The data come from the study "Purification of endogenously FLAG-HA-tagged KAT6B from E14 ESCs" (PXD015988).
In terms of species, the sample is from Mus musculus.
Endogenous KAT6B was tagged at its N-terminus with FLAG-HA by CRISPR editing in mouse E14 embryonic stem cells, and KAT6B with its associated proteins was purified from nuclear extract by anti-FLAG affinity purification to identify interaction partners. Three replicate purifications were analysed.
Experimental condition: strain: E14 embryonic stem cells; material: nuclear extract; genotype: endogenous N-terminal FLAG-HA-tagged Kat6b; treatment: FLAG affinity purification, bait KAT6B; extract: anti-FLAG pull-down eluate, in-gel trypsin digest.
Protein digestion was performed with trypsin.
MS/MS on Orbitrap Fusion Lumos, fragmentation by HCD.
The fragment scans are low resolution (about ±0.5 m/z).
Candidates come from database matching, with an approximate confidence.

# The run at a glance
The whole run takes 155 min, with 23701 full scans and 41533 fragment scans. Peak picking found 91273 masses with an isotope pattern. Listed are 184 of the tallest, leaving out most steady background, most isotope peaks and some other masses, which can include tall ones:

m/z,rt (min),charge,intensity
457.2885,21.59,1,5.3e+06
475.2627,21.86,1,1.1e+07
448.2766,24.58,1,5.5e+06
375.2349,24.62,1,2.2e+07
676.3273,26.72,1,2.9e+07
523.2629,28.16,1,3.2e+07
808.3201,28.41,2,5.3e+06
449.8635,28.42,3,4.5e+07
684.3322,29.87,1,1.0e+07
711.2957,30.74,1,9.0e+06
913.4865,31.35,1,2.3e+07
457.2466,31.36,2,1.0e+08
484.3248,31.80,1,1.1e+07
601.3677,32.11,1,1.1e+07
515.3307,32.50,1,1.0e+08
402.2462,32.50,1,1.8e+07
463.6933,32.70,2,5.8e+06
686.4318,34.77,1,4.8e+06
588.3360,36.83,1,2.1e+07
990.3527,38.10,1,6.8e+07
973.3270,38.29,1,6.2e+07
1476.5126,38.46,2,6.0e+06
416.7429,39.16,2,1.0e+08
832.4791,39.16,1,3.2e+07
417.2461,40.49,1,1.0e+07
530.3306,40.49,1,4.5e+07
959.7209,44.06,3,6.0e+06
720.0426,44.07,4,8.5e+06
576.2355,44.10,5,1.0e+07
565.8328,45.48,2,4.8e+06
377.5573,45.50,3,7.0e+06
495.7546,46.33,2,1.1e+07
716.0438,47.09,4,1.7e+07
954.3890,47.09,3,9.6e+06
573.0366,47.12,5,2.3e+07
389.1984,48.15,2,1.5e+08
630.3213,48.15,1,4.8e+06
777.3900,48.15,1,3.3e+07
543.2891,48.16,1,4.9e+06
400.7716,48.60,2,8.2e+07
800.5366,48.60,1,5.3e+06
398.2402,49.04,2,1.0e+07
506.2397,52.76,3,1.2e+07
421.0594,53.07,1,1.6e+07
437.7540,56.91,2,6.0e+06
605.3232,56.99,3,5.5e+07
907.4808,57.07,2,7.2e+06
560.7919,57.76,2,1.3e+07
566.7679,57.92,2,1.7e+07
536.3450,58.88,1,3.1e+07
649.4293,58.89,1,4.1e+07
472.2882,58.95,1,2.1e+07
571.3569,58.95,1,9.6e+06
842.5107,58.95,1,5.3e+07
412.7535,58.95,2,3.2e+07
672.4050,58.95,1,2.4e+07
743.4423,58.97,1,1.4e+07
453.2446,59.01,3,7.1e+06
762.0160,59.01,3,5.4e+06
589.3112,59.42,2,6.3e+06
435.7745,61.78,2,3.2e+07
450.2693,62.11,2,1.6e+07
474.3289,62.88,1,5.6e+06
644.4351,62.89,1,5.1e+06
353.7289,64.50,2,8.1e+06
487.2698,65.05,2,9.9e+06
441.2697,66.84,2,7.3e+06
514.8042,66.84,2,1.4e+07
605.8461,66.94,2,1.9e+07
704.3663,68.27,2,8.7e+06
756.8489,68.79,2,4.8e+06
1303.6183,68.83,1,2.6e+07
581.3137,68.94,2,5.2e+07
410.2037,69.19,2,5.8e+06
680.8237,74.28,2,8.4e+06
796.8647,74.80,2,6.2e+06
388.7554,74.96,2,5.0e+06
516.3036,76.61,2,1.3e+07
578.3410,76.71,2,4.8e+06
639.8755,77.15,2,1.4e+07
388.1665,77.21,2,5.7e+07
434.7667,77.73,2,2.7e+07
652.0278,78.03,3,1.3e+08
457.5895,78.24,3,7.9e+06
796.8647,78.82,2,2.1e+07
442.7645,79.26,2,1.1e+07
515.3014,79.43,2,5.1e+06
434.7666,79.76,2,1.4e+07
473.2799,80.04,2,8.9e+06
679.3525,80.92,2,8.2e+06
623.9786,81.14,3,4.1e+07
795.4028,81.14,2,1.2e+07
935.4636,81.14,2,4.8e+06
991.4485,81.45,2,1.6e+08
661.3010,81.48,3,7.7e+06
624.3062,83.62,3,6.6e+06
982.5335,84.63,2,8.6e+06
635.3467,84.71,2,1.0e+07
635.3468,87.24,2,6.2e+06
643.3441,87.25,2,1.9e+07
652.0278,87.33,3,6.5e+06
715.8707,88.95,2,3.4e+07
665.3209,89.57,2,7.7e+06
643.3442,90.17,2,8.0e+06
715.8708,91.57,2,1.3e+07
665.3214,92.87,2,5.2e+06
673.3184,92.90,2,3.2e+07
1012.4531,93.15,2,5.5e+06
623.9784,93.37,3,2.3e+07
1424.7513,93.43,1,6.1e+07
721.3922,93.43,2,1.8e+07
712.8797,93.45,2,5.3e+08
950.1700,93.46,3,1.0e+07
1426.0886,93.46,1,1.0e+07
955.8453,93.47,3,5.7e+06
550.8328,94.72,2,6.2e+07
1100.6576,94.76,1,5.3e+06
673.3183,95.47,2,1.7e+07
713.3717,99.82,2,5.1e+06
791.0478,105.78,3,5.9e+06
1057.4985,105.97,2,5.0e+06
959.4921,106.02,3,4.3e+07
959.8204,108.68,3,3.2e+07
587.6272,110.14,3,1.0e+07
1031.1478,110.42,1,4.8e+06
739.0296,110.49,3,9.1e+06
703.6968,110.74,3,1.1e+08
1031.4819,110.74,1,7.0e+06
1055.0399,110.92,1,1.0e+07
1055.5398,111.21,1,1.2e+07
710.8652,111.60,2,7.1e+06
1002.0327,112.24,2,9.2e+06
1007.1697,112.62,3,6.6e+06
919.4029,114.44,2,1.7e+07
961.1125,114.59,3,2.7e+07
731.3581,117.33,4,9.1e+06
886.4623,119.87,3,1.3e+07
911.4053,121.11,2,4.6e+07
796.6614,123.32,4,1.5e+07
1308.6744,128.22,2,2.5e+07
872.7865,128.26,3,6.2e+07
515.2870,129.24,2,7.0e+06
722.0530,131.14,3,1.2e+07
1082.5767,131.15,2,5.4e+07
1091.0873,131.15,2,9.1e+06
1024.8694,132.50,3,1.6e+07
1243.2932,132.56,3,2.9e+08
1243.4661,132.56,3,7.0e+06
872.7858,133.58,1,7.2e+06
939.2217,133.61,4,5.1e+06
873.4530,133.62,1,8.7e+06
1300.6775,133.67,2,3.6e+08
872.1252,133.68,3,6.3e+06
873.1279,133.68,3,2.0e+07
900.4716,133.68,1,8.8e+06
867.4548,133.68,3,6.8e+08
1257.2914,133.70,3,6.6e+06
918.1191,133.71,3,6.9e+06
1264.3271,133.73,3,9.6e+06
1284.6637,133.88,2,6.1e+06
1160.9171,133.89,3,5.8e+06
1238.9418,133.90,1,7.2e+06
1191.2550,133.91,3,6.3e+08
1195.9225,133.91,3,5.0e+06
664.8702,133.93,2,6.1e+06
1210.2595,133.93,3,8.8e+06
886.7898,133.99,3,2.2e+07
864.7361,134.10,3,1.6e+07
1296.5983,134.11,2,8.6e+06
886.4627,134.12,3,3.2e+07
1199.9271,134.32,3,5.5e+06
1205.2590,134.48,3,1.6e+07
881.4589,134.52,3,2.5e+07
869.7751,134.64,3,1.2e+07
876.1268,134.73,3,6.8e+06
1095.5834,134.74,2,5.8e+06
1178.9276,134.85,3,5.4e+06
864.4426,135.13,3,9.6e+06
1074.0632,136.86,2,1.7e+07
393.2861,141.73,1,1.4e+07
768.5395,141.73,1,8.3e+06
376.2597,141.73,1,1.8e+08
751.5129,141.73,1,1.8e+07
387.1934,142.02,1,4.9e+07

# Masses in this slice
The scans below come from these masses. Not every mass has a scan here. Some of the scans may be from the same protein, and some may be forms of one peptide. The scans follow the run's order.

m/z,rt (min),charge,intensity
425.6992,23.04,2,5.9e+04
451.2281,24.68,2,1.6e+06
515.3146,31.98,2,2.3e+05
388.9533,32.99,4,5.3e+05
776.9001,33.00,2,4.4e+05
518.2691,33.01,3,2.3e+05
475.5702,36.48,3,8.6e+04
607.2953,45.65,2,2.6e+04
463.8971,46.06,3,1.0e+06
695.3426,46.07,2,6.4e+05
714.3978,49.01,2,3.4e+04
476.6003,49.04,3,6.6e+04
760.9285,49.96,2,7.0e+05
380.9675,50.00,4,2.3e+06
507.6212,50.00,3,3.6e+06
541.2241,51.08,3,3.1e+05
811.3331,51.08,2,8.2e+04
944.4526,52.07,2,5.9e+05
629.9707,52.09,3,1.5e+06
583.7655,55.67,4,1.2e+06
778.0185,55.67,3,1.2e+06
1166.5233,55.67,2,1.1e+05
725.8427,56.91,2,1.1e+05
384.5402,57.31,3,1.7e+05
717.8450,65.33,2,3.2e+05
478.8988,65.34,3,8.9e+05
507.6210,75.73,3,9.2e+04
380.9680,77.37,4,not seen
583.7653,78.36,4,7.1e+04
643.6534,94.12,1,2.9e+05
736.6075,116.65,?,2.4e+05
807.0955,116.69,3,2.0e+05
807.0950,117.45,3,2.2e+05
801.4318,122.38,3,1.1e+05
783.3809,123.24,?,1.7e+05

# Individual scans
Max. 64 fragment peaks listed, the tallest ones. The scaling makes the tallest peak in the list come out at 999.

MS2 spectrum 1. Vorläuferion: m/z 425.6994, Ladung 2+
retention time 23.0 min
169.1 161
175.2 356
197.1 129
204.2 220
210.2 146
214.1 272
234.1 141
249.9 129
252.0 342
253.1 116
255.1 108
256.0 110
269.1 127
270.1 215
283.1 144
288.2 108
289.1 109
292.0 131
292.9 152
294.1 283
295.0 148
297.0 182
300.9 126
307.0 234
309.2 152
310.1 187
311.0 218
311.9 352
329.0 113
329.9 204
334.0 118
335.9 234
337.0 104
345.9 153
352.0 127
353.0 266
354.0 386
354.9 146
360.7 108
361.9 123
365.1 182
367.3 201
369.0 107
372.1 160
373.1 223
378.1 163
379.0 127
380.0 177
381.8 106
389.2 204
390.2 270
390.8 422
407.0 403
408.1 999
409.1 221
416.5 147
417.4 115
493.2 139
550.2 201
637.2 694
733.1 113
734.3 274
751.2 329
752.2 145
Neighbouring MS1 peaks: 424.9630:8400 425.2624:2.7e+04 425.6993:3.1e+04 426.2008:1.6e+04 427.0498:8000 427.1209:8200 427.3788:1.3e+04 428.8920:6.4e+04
Fragment ions:
| m/z | ion |
|---|---|
| 204.2 | y2 |
| 493.2 | y5 |
| 550.2 | y6 |
| 637.2 | y7 |
| 751.2 | y8 |
| 214.1 | b2 |
| 389.2 | y4-NH3 |
| 734.3 | y8-NH3 |
| 197.1 | b2-NH3 |
| 283.1 | b3-H2O |
| 752.2 | y8 isotope |
ID: VNSGSSDGK, moderate, 80%
Protein: Histone acetyltransferase KAT6B (Kat6b, Q8BRB7), if the peptide is right

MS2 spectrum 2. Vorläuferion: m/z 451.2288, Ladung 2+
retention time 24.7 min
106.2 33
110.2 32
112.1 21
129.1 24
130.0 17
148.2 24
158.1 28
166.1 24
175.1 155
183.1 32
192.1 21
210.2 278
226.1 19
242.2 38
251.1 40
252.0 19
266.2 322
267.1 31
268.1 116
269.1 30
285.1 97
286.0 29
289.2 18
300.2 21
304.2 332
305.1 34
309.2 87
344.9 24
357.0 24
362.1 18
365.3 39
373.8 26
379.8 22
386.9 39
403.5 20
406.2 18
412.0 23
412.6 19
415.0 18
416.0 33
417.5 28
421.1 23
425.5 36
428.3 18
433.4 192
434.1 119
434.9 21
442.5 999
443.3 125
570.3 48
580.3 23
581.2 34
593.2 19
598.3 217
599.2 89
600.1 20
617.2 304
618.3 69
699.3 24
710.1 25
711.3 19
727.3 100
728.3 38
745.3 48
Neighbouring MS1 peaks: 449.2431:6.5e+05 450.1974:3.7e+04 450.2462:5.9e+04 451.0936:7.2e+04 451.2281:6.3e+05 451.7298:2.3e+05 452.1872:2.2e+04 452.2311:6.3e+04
Fragment ions:
| m/z | ion |
|---|---|
| 175.1 | y1 |
| 304.2 | y2 |
| 433.4 | y3 |
| 617.2 | y5 |
| 309.2 | y5++ |
| 285.1 | b2 |
| 598.3 | b5 |
| 727.3 | b6 |
| 158.1 | y1-NH3 |
| 268.1 | b2-NH3 |
| 365.3 | b3-NH3 |
| 580.3 | b5-H2O |
| 581.2 | b5-NH3 |
| 570.3 | a5 |
| 699.3 | a6 |
| 442.5 | precursor-H2O++ |
| 618.3 | y5 isotope |
| 728.3 | b6 isotope |
ID: QRPSEER, very strong, 99%
Protein: Histone acetyltransferase KAT6B (Kat6b, Q8BRB7) (or a close relative)

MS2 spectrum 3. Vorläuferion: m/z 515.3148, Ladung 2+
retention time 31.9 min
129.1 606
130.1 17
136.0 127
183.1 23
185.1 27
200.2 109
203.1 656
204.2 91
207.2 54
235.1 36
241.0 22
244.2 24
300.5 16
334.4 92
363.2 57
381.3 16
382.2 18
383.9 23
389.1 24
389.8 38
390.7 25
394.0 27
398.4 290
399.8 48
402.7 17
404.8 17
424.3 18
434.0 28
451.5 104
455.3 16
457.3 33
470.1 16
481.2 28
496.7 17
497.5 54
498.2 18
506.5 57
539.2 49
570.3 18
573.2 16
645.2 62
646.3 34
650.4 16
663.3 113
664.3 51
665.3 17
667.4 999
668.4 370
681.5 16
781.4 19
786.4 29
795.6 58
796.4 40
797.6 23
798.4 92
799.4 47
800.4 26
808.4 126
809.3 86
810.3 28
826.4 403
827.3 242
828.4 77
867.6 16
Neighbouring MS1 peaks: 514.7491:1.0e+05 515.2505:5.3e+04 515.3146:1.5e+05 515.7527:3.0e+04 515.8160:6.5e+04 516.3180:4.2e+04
Fragment ions:
| m/z | ion |
|---|---|
| 244.2 | y2 |
| 457.3 | y4 |
| 667.4 | y6 |
| 334.4 | y6++ |
| 795.6 | y7 |
| 398.4 | y7++ |
| 235.1 | b2 |
| 363.2 | b3 |
| 786.4 | b7 |
| 129.1 | y1-H2O |
| 207.2 | a2 |
| 668.4 | y6 isotope |
ID: YAKPIGRPK, very strong, 99%
Protein: Histone acetyltransferase KAT6B (Kat6b, Q8BRB7)

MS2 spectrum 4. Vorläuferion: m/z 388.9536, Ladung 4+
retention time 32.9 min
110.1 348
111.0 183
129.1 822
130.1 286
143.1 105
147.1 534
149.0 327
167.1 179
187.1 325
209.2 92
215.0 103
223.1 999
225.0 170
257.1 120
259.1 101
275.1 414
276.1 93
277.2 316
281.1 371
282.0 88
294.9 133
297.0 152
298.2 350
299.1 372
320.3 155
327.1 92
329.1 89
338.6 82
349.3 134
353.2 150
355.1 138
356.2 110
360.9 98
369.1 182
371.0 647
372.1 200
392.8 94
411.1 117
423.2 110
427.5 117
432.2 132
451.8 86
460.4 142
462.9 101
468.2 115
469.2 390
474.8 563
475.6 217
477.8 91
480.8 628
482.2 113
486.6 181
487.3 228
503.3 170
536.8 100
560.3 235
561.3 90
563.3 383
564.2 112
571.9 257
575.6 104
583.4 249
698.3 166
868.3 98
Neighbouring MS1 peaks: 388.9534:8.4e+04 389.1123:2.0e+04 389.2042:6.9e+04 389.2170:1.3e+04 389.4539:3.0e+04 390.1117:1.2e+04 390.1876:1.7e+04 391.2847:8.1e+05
Fragment ions:
| m/z | ion |
|---|---|
| 147.1 | y1 |
| 275.1 | y2 |
| 503.3 | y4 |
| 560.3 | y5 |
| 349.3 | y6++ |
| 392.8 | y7++ |
| 486.6 | y9++ |
| 571.9 | y11++ |
| 480.8 | y13+++ |
| 411.1 | b3 |
| 482.2 | b4 |
| 129.1 | y1-H2O |
| 110.1 | immonium H |
| 561.3 | y5 isotope |
ID: IC(cam)HAVSTSHGLDKK, very strong, 99%
Protein: Histone acetyltransferase KAT6B (Kat6b, Q8BRB7)

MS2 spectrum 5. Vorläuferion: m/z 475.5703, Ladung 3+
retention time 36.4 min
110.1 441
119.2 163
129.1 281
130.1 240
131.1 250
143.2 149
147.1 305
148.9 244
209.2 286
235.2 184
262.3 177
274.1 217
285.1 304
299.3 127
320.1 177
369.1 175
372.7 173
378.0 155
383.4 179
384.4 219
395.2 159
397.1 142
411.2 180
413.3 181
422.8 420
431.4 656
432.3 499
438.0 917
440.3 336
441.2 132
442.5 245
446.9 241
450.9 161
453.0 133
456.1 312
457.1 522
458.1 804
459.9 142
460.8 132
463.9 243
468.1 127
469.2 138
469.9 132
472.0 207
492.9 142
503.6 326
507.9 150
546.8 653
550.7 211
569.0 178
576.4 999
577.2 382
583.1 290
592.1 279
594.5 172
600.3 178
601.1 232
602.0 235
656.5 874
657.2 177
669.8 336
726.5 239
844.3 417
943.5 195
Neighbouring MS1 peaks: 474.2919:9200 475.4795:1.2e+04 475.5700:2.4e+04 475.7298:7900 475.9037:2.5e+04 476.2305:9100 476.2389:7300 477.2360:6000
Compared with scan 4, the neutral mass is about 128.10 Da lighter. The peaks in common include scan 4's b3 and y1. Moved by the same mass, divided by the ion's charge: that scan's y9++ to 422.8 (y8++ here), y11++ to 507.9 (y10++ here), y13+++ to 438.0 (y12+++ here).
Fragment ions:
| m/z | ion |
|---|---|
| 147.1 | y1 |
| 262.3 | y2 |
| 844.3 | y8 |
| 422.8 | y8++ |
| 943.5 | y9 |
| 507.9 | y10++ |
| 576.4 | y11++ |
| 438.0 | y12+++ |
| 274.1 | b2 |
| 411.2 | b3 |
| 656.5 | y12++ or y6 |
| 469.9 | precursor-H2O+++ |
| 110.1 | immonium H |
ID: IC(cam)HAVSTSHGLDK, very strong, 99%
Protein: Histone acetyltransferase KAT6B (Kat6b, Q8BRB7)

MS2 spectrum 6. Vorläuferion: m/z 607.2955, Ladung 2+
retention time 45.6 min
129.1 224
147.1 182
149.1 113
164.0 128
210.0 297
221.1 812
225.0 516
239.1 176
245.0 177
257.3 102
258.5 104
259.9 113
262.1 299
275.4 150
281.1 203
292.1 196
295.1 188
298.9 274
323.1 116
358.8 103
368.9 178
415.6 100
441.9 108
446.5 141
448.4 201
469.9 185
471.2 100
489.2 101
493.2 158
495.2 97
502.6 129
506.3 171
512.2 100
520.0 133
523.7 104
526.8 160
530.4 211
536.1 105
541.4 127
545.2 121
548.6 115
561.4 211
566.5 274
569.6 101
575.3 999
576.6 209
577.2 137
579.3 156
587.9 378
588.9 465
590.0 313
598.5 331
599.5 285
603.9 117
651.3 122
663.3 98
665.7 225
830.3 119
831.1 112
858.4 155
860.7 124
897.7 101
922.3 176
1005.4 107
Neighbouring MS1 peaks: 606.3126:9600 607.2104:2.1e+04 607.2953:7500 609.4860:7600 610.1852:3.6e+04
Fragment ions: nothing assigned
ID: no reliable match

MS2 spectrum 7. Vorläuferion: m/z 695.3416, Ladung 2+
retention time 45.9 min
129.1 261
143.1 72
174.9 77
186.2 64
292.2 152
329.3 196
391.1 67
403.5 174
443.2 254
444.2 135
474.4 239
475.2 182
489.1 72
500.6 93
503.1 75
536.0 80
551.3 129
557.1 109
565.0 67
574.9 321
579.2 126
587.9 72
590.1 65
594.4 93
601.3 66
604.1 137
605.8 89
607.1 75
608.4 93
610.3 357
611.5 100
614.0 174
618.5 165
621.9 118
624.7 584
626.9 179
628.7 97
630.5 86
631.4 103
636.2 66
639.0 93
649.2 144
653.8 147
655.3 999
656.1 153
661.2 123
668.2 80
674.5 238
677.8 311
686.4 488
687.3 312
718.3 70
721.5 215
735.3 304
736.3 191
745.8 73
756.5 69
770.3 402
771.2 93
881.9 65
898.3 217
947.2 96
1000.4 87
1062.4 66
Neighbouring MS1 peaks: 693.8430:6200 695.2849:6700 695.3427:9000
Fragment ions:
| m/z | ion |
|---|---|
| 443.2 | y4 |
| 655.3 | y6 |
| 770.3 | y7 |
| 898.3 | y8 |
| 574.9 | y10++ |
| 610.3 | y11++ |
| 735.3 | b7 |
| 608.4 | b12++ |
| 601.3 | y11-H2O++ |
| 718.3 | b7-NH3 |
| 143.1 | a2 |
| 329.3 | y3 or b4 |
| 474.4 | b9++ or b5-H2O |
| 686.4 | precursor-H2O++ |
| 656.1 | y6 isotope |
| 771.2 | y7 isotope |
ID: GLASYKDPDNPGR, very strong, 99%
Protein: Histone acetyltransferase KAT6B (Kat6b, Q8BRB7)

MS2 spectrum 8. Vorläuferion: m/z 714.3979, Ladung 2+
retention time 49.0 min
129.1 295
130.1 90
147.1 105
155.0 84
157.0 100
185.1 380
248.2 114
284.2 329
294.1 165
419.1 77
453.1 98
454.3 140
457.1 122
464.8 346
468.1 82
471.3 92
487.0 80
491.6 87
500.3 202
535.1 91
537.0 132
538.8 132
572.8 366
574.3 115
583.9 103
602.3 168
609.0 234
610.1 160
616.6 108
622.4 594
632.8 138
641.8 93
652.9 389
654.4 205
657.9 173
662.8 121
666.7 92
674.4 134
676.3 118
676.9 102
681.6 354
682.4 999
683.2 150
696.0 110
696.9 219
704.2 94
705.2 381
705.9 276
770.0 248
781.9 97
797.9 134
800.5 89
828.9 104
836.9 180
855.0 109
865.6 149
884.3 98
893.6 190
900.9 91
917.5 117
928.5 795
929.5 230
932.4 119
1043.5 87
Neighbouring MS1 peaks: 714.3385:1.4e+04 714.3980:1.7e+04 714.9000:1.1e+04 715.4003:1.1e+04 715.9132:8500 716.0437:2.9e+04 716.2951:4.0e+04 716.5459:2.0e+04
Fragment ions:
| m/z | ion |
|---|---|
| 147.1 | y1 |
| 248.2 | y2 |
| 574.3 | y6 |
| 928.5 | y9 |
| 464.8 | y9++ |
| 1043.5 | y10 |
| 572.8 | y11++ |
| 622.4 | y12++ |
| 657.9 | y13++ |
| 185.1 | b2 |
| 284.2 | b3 |
| 500.3 | b5 |
| 129.1 | y1-H2O |
| 157.0 | a2 |
| 705.2 | precursor-H2O++ |
| 929.5 | y9 isotope |
ID: LAVTDPTRPGATTK, very strong, 99%
Protein: Histone acetyltransferase KAT6B (Kat6b, Q8BRB7)

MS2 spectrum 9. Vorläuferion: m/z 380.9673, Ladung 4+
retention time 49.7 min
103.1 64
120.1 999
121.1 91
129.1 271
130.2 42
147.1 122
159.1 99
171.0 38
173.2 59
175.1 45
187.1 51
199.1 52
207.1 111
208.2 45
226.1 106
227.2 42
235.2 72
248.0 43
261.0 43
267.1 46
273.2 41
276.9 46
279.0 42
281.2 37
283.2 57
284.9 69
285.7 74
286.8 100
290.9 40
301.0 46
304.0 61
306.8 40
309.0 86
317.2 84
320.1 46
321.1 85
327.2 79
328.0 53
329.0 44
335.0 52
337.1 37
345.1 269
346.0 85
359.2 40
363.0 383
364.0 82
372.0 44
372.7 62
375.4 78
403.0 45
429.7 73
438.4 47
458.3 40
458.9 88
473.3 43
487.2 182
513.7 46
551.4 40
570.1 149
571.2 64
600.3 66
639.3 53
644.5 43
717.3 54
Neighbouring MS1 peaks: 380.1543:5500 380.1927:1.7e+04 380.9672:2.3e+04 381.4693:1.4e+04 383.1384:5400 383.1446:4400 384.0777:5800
Fragment ions:
| m/z | ion |
|---|---|
| 147.1 | y1 |
| 248.0 | y2 |
| 345.1 | y3 |
| 473.3 | y4 |
| 570.1 | y5 |
| 717.3 | y6 |
| 487.2 | y9++ |
| 235.2 | b2 |
| 129.1 | y1-H2O |
| 207.1 | a2 |
| 458.9 | y13+++ or b13+++ |
| 120.1 | immonium F |
| 571.2 | y5 isotope |
ID: FSSVKPGTFPKPTK, very strong, 99%
Protein: Histone acetyltransferase KAT6B (Kat6b, Q8BRB7)

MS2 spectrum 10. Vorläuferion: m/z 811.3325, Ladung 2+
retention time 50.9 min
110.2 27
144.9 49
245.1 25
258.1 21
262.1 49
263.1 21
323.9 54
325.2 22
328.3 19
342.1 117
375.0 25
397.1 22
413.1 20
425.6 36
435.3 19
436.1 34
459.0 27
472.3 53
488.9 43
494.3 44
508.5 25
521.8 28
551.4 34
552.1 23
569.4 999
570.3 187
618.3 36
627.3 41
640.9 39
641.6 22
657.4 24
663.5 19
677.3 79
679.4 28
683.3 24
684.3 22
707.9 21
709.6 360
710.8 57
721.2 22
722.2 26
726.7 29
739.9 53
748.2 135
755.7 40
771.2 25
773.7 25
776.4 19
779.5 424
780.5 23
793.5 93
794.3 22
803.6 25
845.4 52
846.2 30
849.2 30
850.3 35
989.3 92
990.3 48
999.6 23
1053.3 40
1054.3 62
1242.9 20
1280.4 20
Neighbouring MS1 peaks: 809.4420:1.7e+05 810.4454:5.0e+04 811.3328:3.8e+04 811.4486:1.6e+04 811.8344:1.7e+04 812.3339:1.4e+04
Fragment ions:
| m/z | ion |
|---|---|
| 262.1 | y2 |
| 472.3 | y4 |
| 569.4 | y5 |
| 640.9 | y10++ |
| 709.6 | y11++ |
| 342.1 | b3 |
| 618.3 | b5 |
| 1053.3 | b8 |
| 245.1 | y2-NH3 |
| 551.4 | y5-H2O |
| 110.2 | immonium H |
| 570.3 | y5 isotope |
ID: GFHM(ox)EC(cam)C(cam)DPPLSR, very strong, 99%
Protein: Histone acetyltransferase KAT6B (Kat6b, Q8BRB7)

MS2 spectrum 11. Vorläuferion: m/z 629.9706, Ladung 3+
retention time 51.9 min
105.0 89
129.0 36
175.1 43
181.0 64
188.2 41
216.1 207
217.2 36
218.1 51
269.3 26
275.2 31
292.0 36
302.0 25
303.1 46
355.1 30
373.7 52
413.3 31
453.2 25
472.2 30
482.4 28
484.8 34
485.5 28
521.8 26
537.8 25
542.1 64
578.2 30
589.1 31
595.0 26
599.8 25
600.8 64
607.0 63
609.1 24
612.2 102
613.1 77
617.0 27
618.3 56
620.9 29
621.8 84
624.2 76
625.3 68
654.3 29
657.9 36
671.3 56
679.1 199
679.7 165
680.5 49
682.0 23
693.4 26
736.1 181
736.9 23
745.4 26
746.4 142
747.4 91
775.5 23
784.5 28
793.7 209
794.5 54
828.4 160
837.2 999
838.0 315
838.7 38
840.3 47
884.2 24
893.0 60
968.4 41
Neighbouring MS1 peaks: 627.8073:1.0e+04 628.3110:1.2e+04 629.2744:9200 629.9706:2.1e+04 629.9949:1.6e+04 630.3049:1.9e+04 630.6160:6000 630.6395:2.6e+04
Fragment ions:
| m/z | ion |
|---|---|
| 175.1 | y1 |
| 578.2 | y4 |
| 746.4 | y6 |
| 679.1 | y12++ |
| 736.1 | y13++ |
| 837.2 | y15++ |
| 216.1 | b2 |
| 188.2 | a2 |
| 275.2 | a3 |
| 793.7 | y14++ or b15++ |
| 828.4 | y15-NH3++ or y15-H2O++ |
ID: SQSDLTGTTNHPAFQQR, very strong, 99%
Protein: Histone acetyltransferase KAT6B (Kat6b, Q8BRB7)

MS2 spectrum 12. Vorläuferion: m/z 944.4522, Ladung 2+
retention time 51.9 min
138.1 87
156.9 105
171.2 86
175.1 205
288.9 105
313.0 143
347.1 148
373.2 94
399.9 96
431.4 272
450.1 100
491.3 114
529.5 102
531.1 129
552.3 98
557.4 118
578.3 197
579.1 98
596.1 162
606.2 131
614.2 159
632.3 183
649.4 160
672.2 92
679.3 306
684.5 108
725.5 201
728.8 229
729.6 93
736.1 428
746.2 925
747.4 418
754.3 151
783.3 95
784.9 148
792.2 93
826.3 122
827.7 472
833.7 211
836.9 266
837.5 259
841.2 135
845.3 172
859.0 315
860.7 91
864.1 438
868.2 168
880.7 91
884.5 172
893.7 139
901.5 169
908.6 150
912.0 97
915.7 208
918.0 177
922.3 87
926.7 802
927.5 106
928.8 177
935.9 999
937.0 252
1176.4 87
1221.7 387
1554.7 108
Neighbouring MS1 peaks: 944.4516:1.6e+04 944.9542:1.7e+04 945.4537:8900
The same neutral mass as scan 11, in a different charge state and at about the same time. Shared peaks include that scan's y1, y4, y6, y12++, y13++ and y15++.
Fragment ions:
| m/z | ion |
|---|---|
| 175.1 | y1 |
| 431.4 | y3 |
| 578.3 | y4 |
| 649.4 | y5 |
| 746.2 | y6 |
| 679.3 | y12++ |
| 736.1 | y13++ |
| 836.9 | y15++ |
| 531.1 | b5 |
| 632.3 | b6 |
| 399.9 | b4-H2O |
| 614.2 | b6-H2O |
| 672.2 | b7-NH3 |
| 579.1 | y4 isotope |
| 747.4 | y6 isotope |
ID: SQSDLTGTTNHPAFQQR, very strong, 99%
Protein: Histone acetyltransferase KAT6B (Kat6b, Q8BRB7)

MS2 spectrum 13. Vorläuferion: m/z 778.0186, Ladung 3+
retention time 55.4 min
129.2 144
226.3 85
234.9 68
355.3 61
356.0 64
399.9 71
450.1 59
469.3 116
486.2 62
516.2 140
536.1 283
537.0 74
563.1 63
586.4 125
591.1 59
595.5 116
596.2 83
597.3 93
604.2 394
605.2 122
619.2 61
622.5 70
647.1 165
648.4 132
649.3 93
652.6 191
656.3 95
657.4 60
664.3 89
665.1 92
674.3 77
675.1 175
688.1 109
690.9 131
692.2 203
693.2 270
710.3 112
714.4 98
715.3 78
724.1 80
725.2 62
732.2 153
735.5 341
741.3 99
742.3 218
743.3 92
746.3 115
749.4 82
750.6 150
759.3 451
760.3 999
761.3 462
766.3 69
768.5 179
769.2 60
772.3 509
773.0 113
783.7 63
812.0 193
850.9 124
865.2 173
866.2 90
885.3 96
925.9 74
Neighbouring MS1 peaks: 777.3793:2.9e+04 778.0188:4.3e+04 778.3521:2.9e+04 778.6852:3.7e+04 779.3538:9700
Fragment ions:
| m/z | ion |
|---|---|
| 604.2 | y5 |
| 741.3 | y6 |
| 885.3 | y8 |
| 595.5 | y11++ |
| 768.5 | y14++ |
| 812.0 | y15++ |
| 735.5 | y20+++ |
| 226.3 | b2 |
| 355.3 | b3 |
| 597.3 | b5 |
| 710.3 | b6 |
| 865.2 | b16++ |
| 129.2 | y1-H2O |
| 586.4 | y5-H2O or y11-H2O++ |
| 772.3 | precursor-H2O+++ |
| 605.2 | y5 isotope |
ID: KPEELLSC(cam)ADC(cam)GSSGHPSC(cam)LK, very strong, 99%
Protein: Histone acetyltransferase KAT6B (Kat6b, Q8BRB7)

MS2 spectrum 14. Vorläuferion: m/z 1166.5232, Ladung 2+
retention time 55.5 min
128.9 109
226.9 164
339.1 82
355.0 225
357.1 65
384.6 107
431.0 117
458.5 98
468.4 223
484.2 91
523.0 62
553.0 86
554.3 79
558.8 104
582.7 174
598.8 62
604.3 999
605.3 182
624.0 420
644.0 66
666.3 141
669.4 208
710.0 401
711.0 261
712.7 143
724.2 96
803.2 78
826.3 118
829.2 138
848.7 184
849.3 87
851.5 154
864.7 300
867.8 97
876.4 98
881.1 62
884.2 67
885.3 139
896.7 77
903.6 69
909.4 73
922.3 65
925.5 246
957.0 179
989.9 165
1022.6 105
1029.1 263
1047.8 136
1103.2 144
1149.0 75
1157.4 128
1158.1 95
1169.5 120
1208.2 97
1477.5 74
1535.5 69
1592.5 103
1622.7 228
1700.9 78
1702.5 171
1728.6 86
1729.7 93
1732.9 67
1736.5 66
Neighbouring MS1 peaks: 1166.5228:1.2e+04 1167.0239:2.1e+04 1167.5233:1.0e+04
Same neutral mass as scan 13, in a different charge state and at about the same time. Shared peaks include scan 13's b3, b6, b16++, y5 and y8.
Fragment ions:
| m/z | ion |
|---|---|
| 604.3 | y5 |
| 885.3 | y8 |
| 1029.1 | y10 |
| 1535.5 | y14 |
| 1622.7 | y15 |
| 355.0 | b3 |
| 484.2 | b4 |
| 710.0 | b6 |
| 1728.6 | b16 |
| 864.7 | b16++ |
| 128.9 | y1-H2O |
| 724.2 | y6-NH3 or b13++ |
| 957.0 | b18++ or b8 |
| 1157.4 | precursor-H2O++ |
| 605.3 | y5 isotope |
| 1729.7 | b16 isotope |
ID: KPEELLSC(cam)ADC(cam)GSSGHPSC(cam)LK, strong, 90%
Protein: Histone acetyltransferase KAT6B (Kat6b, Q8BRB7)

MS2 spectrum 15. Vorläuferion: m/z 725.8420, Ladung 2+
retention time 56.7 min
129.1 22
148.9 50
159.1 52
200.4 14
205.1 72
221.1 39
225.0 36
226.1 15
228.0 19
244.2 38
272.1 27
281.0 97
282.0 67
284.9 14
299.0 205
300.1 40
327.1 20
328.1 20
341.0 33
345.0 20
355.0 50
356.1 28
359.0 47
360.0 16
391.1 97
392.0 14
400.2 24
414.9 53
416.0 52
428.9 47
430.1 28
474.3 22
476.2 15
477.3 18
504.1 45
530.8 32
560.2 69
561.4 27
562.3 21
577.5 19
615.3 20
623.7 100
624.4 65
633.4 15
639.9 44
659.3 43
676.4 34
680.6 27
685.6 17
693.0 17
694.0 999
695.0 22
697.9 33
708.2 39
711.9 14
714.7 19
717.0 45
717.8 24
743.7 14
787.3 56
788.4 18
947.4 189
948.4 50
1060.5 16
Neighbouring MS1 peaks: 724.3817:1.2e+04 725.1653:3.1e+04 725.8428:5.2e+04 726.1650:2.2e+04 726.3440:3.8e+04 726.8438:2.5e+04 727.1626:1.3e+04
Fragment ions:
| m/z | ion |
|---|---|
| 244.2 | y2 |
| 400.2 | y3 |
| 560.2 | y4 |
| 659.3 | y5 |
| 787.3 | y6 |
| 947.4 | y7 |
| 474.3 | y7++ |
| 530.8 | y8++ |
| 623.7 | y9++ |
| 205.1 | b2 |
| 391.1 | b3 |
| 504.1 | b4 |
| 129.1 | y1-H2O |
| 717.0 | precursor-H2O++ |
| 159.1 | immonium W |
| 392.0 | b3 isotope |
| 788.4 | y6 isotope |
| 948.4 | y7 isotope |
ID: GM(ox)WIC(cam)QVC(cam)RPK, very strong, 99%
Protein: Histone acetyltransferase KAT6B (Kat6b, Q8BRB7)

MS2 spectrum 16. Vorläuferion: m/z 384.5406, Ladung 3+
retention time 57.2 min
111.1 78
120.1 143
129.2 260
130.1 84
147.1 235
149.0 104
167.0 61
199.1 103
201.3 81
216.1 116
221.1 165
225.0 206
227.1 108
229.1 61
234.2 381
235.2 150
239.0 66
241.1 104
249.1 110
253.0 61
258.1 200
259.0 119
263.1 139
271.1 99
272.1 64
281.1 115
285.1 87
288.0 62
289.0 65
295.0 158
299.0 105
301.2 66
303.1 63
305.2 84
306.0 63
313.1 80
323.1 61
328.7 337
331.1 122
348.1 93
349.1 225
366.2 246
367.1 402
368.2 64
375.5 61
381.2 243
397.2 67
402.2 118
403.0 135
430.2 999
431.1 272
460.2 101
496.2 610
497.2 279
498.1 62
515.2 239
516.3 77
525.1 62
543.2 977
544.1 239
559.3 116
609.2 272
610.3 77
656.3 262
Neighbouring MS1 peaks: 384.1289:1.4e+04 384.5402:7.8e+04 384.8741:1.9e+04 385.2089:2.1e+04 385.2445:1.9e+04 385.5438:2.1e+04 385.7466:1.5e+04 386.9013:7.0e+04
Fragment ions:
| m/z | ion |
|---|---|
| 147.1 | y1 |
| 234.2 | y2 |
| 381.2 | y3 |
| 496.2 | y4 |
| 609.2 | y5 |
| 305.2 | y5++ |
| 301.2 | b3 |
| 430.2 | b4 |
| 543.2 | b5 |
| 656.3 | b6 |
| 328.7 | b6++ |
| 460.2 | b8++ |
| 227.1 | b2-NH3 |
| 402.2 | a4 |
| 120.1 | immonium F |
| 431.1 | b4 isotope |
| 544.1 | b5 isotope |
| 610.3 | y5 isotope |
ID: SRGEIIDFSK, very strong, 99%
Protein: Histone acetyltransferase KAT6B (Kat6b, Q8BRB7)

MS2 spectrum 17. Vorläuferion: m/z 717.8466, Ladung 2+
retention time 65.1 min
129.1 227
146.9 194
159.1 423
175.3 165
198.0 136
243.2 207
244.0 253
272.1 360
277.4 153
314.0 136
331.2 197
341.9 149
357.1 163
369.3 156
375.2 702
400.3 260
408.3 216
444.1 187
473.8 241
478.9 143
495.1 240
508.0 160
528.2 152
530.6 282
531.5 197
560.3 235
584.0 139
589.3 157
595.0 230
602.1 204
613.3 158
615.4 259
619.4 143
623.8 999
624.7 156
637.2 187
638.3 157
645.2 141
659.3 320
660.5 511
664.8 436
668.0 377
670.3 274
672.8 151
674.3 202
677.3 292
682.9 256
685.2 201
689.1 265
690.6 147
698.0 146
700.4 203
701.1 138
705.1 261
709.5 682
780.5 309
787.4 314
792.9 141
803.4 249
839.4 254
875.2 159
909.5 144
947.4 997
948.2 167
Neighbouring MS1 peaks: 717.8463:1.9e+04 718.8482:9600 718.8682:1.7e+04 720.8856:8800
Compared with scan 15, the neutral mass is about 15.99 Da lighter. The peaks in common include scan 15's y2, y3, y4, y5, y6, y7 and y9++. Shifted by that mass: that scan's b3 to 375.2.
Fragment ions:
| m/z | ion |
|---|---|
| 244.0 | y2 |
| 400.3 | y3 |
| 560.3 | y4 |
| 659.3 | y5 |
| 787.4 | y6 |
| 947.4 | y7 |
| 623.8 | y9++ |
| 375.2 | b3 |
| 129.1 | y1-H2O |
| 357.1 | b3-H2O |
| 159.1 | immonium W |
ID: GMWIC(cam)QVC(cam)RPK, very strong, 99%
Protein: Histone acetyltransferase KAT6B (Kat6b, Q8BRB7)

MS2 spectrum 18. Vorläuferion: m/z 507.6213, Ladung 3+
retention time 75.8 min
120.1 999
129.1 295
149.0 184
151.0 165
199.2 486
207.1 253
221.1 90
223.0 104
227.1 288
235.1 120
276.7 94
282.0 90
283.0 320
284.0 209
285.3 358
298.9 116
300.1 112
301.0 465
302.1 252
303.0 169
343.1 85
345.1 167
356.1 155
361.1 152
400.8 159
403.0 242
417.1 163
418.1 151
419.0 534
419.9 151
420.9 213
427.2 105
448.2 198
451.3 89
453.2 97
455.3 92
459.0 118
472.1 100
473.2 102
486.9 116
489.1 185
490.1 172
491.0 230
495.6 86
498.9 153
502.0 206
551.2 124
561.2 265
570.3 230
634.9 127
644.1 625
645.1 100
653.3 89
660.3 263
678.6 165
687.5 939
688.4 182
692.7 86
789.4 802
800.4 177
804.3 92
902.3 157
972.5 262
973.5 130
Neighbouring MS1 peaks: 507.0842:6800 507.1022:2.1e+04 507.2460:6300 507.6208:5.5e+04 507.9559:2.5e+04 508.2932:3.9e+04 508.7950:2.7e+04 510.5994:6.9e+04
Same neutral mass as scan 9, in a different charge state, but 26 min later. Recurring here: scan 9's b2, y3, y4, y5 and y9++.
Fragment ions:
| m/z | ion |
|---|---|
| 345.1 | y3 |
| 473.2 | y4 |
| 570.3 | y5 |
| 972.5 | y9 |
| 486.9 | y9++ |
| 644.1 | y12++ |
| 687.5 | y13++ |
| 235.1 | b2 |
| 804.3 | b8 |
| 129.1 | y1-H2O |
| 455.3 | y4-H2O |
| 207.1 | a2 |
| 400.8 | y11+++ or y7-H2O++ |
| 403.0 | b8++ or b4-H2O |
| 120.1 | immonium F |
| 973.5 | y9 isotope |
ID: FSSVKPGTFPKPTK, very strong, 99%
Protein: Histone acetyltransferase KAT6B (Kat6b, Q8BRB7)

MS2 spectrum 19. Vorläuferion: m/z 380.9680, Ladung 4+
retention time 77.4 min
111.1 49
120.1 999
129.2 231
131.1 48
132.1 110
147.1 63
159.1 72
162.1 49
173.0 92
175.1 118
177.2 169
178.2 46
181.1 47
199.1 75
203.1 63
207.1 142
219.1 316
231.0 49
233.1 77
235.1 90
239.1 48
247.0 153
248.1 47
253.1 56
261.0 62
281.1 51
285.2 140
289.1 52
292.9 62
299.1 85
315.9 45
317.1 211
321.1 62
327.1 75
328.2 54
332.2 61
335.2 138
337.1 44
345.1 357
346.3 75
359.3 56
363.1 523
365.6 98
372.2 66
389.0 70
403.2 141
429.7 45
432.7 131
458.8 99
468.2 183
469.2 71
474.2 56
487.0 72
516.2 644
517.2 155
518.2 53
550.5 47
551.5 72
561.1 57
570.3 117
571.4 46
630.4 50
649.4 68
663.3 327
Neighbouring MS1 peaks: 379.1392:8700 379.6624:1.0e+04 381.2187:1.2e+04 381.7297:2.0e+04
The same neutral mass as scan 18, in a different charge state, but 2 min later. Shared peaks include that scan's b2, y3 and y5.
Fragment ions:
| m/z | ion |
|---|---|
| 147.1 | y1 |
| 345.1 | y3 |
| 173.0 | y3++ |
| 570.3 | y5 |
| 235.1 | b2 |
| 207.1 | a2 |
| 403.2 | b4-H2O or b8++ |
| 120.1 | immonium F |
| 571.4 | y5 isotope |
ID: FSSVKPGTFPKPTK, very strong, 99%
Protein: Histone acetyltransferase KAT6B (Kat6b, Q8BRB7)

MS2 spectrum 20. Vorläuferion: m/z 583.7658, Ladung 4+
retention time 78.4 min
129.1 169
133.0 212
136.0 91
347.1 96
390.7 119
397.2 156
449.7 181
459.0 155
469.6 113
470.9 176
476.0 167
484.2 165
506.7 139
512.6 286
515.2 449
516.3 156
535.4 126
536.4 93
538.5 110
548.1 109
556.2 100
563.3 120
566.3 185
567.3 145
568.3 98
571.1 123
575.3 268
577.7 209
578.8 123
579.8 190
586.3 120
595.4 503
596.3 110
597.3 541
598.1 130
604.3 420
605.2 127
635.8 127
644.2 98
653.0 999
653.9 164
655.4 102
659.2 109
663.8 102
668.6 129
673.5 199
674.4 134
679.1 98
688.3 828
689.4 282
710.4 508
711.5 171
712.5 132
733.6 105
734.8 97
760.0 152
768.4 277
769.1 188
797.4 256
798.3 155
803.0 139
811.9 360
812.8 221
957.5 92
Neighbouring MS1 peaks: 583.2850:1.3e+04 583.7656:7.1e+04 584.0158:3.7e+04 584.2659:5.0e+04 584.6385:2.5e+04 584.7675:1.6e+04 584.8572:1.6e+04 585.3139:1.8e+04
Same neutral mass as scan 13, at another charge, but 23 min later. Shared peaks include that scan's b5, b6, y5, y11++ and y15++.
Fragment ions:
| m/z | ion |
|---|---|
| 604.3 | y5 |
| 515.2 | y10++ |
| 595.4 | y11++ |
| 653.0 | y12++ |
| 688.3 | y13++ |
| 811.9 | y15++ |
| 484.2 | b4 |
| 597.3 | b5 |
| 710.4 | b6 |
| 797.4 | b7 |
| 957.5 | b8 |
| 129.1 | y1-H2O |
| 586.3 | y5-H2O or y11-H2O++ |
| 598.1 | b5 isotope |
| 605.2 | y5 isotope |
| 711.5 | b6 isotope |
ID: KPEELLSC(cam)ADC(cam)GSSGHPSC(cam)LK, very strong, 99%
Protein: Histone acetyltransferase KAT6B (Kat6b, Q8BRB7)

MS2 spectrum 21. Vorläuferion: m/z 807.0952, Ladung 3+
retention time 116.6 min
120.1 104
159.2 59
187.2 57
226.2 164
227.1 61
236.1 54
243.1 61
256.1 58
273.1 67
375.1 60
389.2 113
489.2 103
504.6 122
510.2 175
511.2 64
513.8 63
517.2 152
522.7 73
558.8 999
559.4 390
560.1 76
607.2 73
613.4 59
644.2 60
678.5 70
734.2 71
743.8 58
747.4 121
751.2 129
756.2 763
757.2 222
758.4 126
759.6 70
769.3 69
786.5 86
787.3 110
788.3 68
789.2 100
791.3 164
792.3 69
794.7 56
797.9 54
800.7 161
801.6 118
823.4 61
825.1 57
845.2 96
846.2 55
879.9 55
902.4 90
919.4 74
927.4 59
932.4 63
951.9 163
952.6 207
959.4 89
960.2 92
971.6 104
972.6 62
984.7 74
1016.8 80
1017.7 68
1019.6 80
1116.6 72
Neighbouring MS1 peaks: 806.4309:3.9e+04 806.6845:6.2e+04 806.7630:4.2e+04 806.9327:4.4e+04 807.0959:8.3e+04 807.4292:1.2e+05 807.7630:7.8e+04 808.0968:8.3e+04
Fragment ions:
| m/z | ion |
|---|---|
| 510.2 | y4 |
| 823.4 | y7 |
| 1019.6 | y9 |
| 1116.6 | y10 |
| 558.8 | y10++ |
| 751.2 | y14++ |
| 951.9 | y18++ |
| 226.2 | b3 |
| 517.2 | b5 |
| 919.4 | b9 |
| 902.4 | b9-NH3 |
| 489.2 | a5 |
| 120.1 | immonium F |
| 511.2 | y4 isotope |
ID: GAPQYPSAFPSSLPPVSLLPHEK, strong, 90%
Protein: Histone acetyltransferase KAT6B (Kat6b, Q8BRB7)

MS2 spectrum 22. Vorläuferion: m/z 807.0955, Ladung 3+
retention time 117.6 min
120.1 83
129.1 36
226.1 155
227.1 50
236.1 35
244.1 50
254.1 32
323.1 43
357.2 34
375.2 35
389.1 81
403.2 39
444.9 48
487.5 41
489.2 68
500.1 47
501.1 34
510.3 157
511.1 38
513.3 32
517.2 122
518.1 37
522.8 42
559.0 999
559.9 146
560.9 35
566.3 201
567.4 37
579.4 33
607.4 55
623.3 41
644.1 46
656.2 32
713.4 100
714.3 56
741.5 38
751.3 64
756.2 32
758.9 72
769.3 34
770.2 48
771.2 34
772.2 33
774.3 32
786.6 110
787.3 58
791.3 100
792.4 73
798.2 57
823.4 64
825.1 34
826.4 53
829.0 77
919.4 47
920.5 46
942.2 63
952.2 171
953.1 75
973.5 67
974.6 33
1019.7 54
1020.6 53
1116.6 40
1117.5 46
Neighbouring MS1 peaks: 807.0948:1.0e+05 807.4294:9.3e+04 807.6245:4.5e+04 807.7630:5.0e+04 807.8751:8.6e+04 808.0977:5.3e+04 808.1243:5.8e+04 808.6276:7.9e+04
Same precursor as scan 21. Shared peaks include scan 21's b5, b9, y4, y7, y9, y10, y10++ and y18++.
Fragment ions:
| m/z | ion |
|---|---|
| 510.3 | y4 |
| 623.3 | y5 |
| 823.4 | y7 |
| 1019.7 | y9 |
| 1116.6 | y10 |
| 559.0 | y10++ |
| 952.2 | y18++ |
| 226.1 | b3 |
| 517.2 | b5 |
| 919.4 | b9 |
| 120.1 | immonium F |
| 518.1 | b5 isotope |
ID: GAPQYPSAFPSSLPPVSLLPHEK, strong, 90%
Protein: Histone acetyltransferase KAT6B (Kat6b, Q8BRB7)

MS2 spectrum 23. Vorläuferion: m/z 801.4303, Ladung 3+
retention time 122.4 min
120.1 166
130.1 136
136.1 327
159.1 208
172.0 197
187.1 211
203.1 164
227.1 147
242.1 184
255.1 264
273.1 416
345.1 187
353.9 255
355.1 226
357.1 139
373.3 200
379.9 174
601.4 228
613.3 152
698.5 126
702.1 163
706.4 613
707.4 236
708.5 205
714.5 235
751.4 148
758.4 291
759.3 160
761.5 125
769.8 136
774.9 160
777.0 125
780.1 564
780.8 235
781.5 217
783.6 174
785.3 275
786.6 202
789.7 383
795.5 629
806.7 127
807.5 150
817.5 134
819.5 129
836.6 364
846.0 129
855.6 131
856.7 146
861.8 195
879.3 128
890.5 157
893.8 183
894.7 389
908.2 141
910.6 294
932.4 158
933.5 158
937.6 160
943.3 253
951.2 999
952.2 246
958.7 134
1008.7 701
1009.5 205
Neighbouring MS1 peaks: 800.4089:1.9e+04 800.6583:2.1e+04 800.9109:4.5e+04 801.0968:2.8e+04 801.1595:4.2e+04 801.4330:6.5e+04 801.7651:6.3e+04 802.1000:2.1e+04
Fragment ions:
| m/z | ion |
|---|---|
| 373.3 | y3 |
| 702.1 | y14++ |
| 846.0 | y16++ |
| 130.1 | y1-NH3 |
| 242.1 | b2 or y2-H2O |
| 795.5 | precursor-H2O+++ |
ID: LKENINC(cam)QLSNSSSTKPGALLK, moderate, 70%
Protein: Tripartite motif-containing protein 14 (Trim14, Q8BVW3), if the peptide is right

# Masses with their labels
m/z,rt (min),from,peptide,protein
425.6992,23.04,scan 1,VNSGSSDGK (uncertain),"Kat6b, if the peptide is right"
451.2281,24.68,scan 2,QRPSEER,Kat6b (or a close relative)
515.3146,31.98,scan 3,YAKPIGRPK,Kat6b
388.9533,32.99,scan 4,IC(cam)HAVSTSHGLDKK,Kat6b
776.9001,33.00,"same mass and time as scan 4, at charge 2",IC(cam)HAVSTSHGLDKK,Kat6b
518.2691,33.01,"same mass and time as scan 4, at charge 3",IC(cam)HAVSTSHGLDKK,Kat6b
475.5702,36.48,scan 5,IC(cam)HAVSTSHGLDK,Kat6b
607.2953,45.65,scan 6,no label,-
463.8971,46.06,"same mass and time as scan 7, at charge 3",GLASYKDPDNPGR,Kat6b
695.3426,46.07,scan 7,GLASYKDPDNPGR,Kat6b
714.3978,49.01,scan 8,LAVTDPTRPGATTK,Kat6b
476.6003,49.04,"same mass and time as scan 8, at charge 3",LAVTDPTRPGATTK,Kat6b
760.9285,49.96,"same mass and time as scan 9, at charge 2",FSSVKPGTFPKPTK,Kat6b
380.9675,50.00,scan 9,FSSVKPGTFPKPTK,Kat6b
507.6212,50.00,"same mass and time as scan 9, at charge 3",FSSVKPGTFPKPTK,Kat6b
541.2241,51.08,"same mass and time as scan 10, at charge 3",GFHM(ox)EC(cam)C(cam)DPPLSR,Kat6b
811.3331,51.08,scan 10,GFHM(ox)EC(cam)C(cam)DPPLSR,Kat6b
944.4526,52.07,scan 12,SQSDLTGTTNHPAFQQR,Kat6b
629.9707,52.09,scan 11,SQSDLTGTTNHPAFQQR,Kat6b
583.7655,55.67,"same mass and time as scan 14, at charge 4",KPEELLSC(cam)ADC(cam)GSSGHPSC(cam)LK,Kat6b
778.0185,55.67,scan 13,KPEELLSC(cam)ADC(cam)GSSGHPSC(cam)LK,Kat6b
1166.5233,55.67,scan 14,KPEELLSC(cam)ADC(cam)GSSGHPSC(cam)LK,Kat6b
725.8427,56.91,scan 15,GM(ox)WIC(cam)QVC(cam)RPK,Kat6b
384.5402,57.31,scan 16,SRGEIIDFSK,Kat6b
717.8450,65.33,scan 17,GMWIC(cam)QVC(cam)RPK,Kat6b
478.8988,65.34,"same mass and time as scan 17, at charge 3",GMWIC(cam)QVC(cam)RPK,Kat6b
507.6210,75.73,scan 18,FSSVKPGTFPKPTK,Kat6b
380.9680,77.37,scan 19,FSSVKPGTFPKPTK,Kat6b
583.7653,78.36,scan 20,KPEELLSC(cam)ADC(cam)GSSGHPSC(cam)LK,Kat6b
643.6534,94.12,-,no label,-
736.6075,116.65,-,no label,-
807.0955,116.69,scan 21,GAPQYPSAFPSSLPPVSLLPHEK,Kat6b
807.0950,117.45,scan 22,GAPQYPSAFPSSLPPVSLLPHEK,Kat6b
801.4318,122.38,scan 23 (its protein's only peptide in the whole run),LKENINC(cam)QLSNSSSTKPGALLK (uncertain),"Trim14, if the peptide is right (rests on one peptide)"
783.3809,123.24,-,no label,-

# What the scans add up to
- Scans 2, 3, 4, 5, 7, 8, 9, 10, 11, 12, 13, 14, 15, 16, 17, 18, 19, 20, 21 and 22: 13 peptides of Histone acetyltransferase KAT6B (Kat6b, Q8BRB7). These scans cover residues 25-45, 67-93, 136-152, 184-206, 231-251, 295-307, 311-321, 339-347, 400-413 and 452-461 of its 1872 residues. 1 of the peptides could also come from a close relative. Scan 1 may belong here too.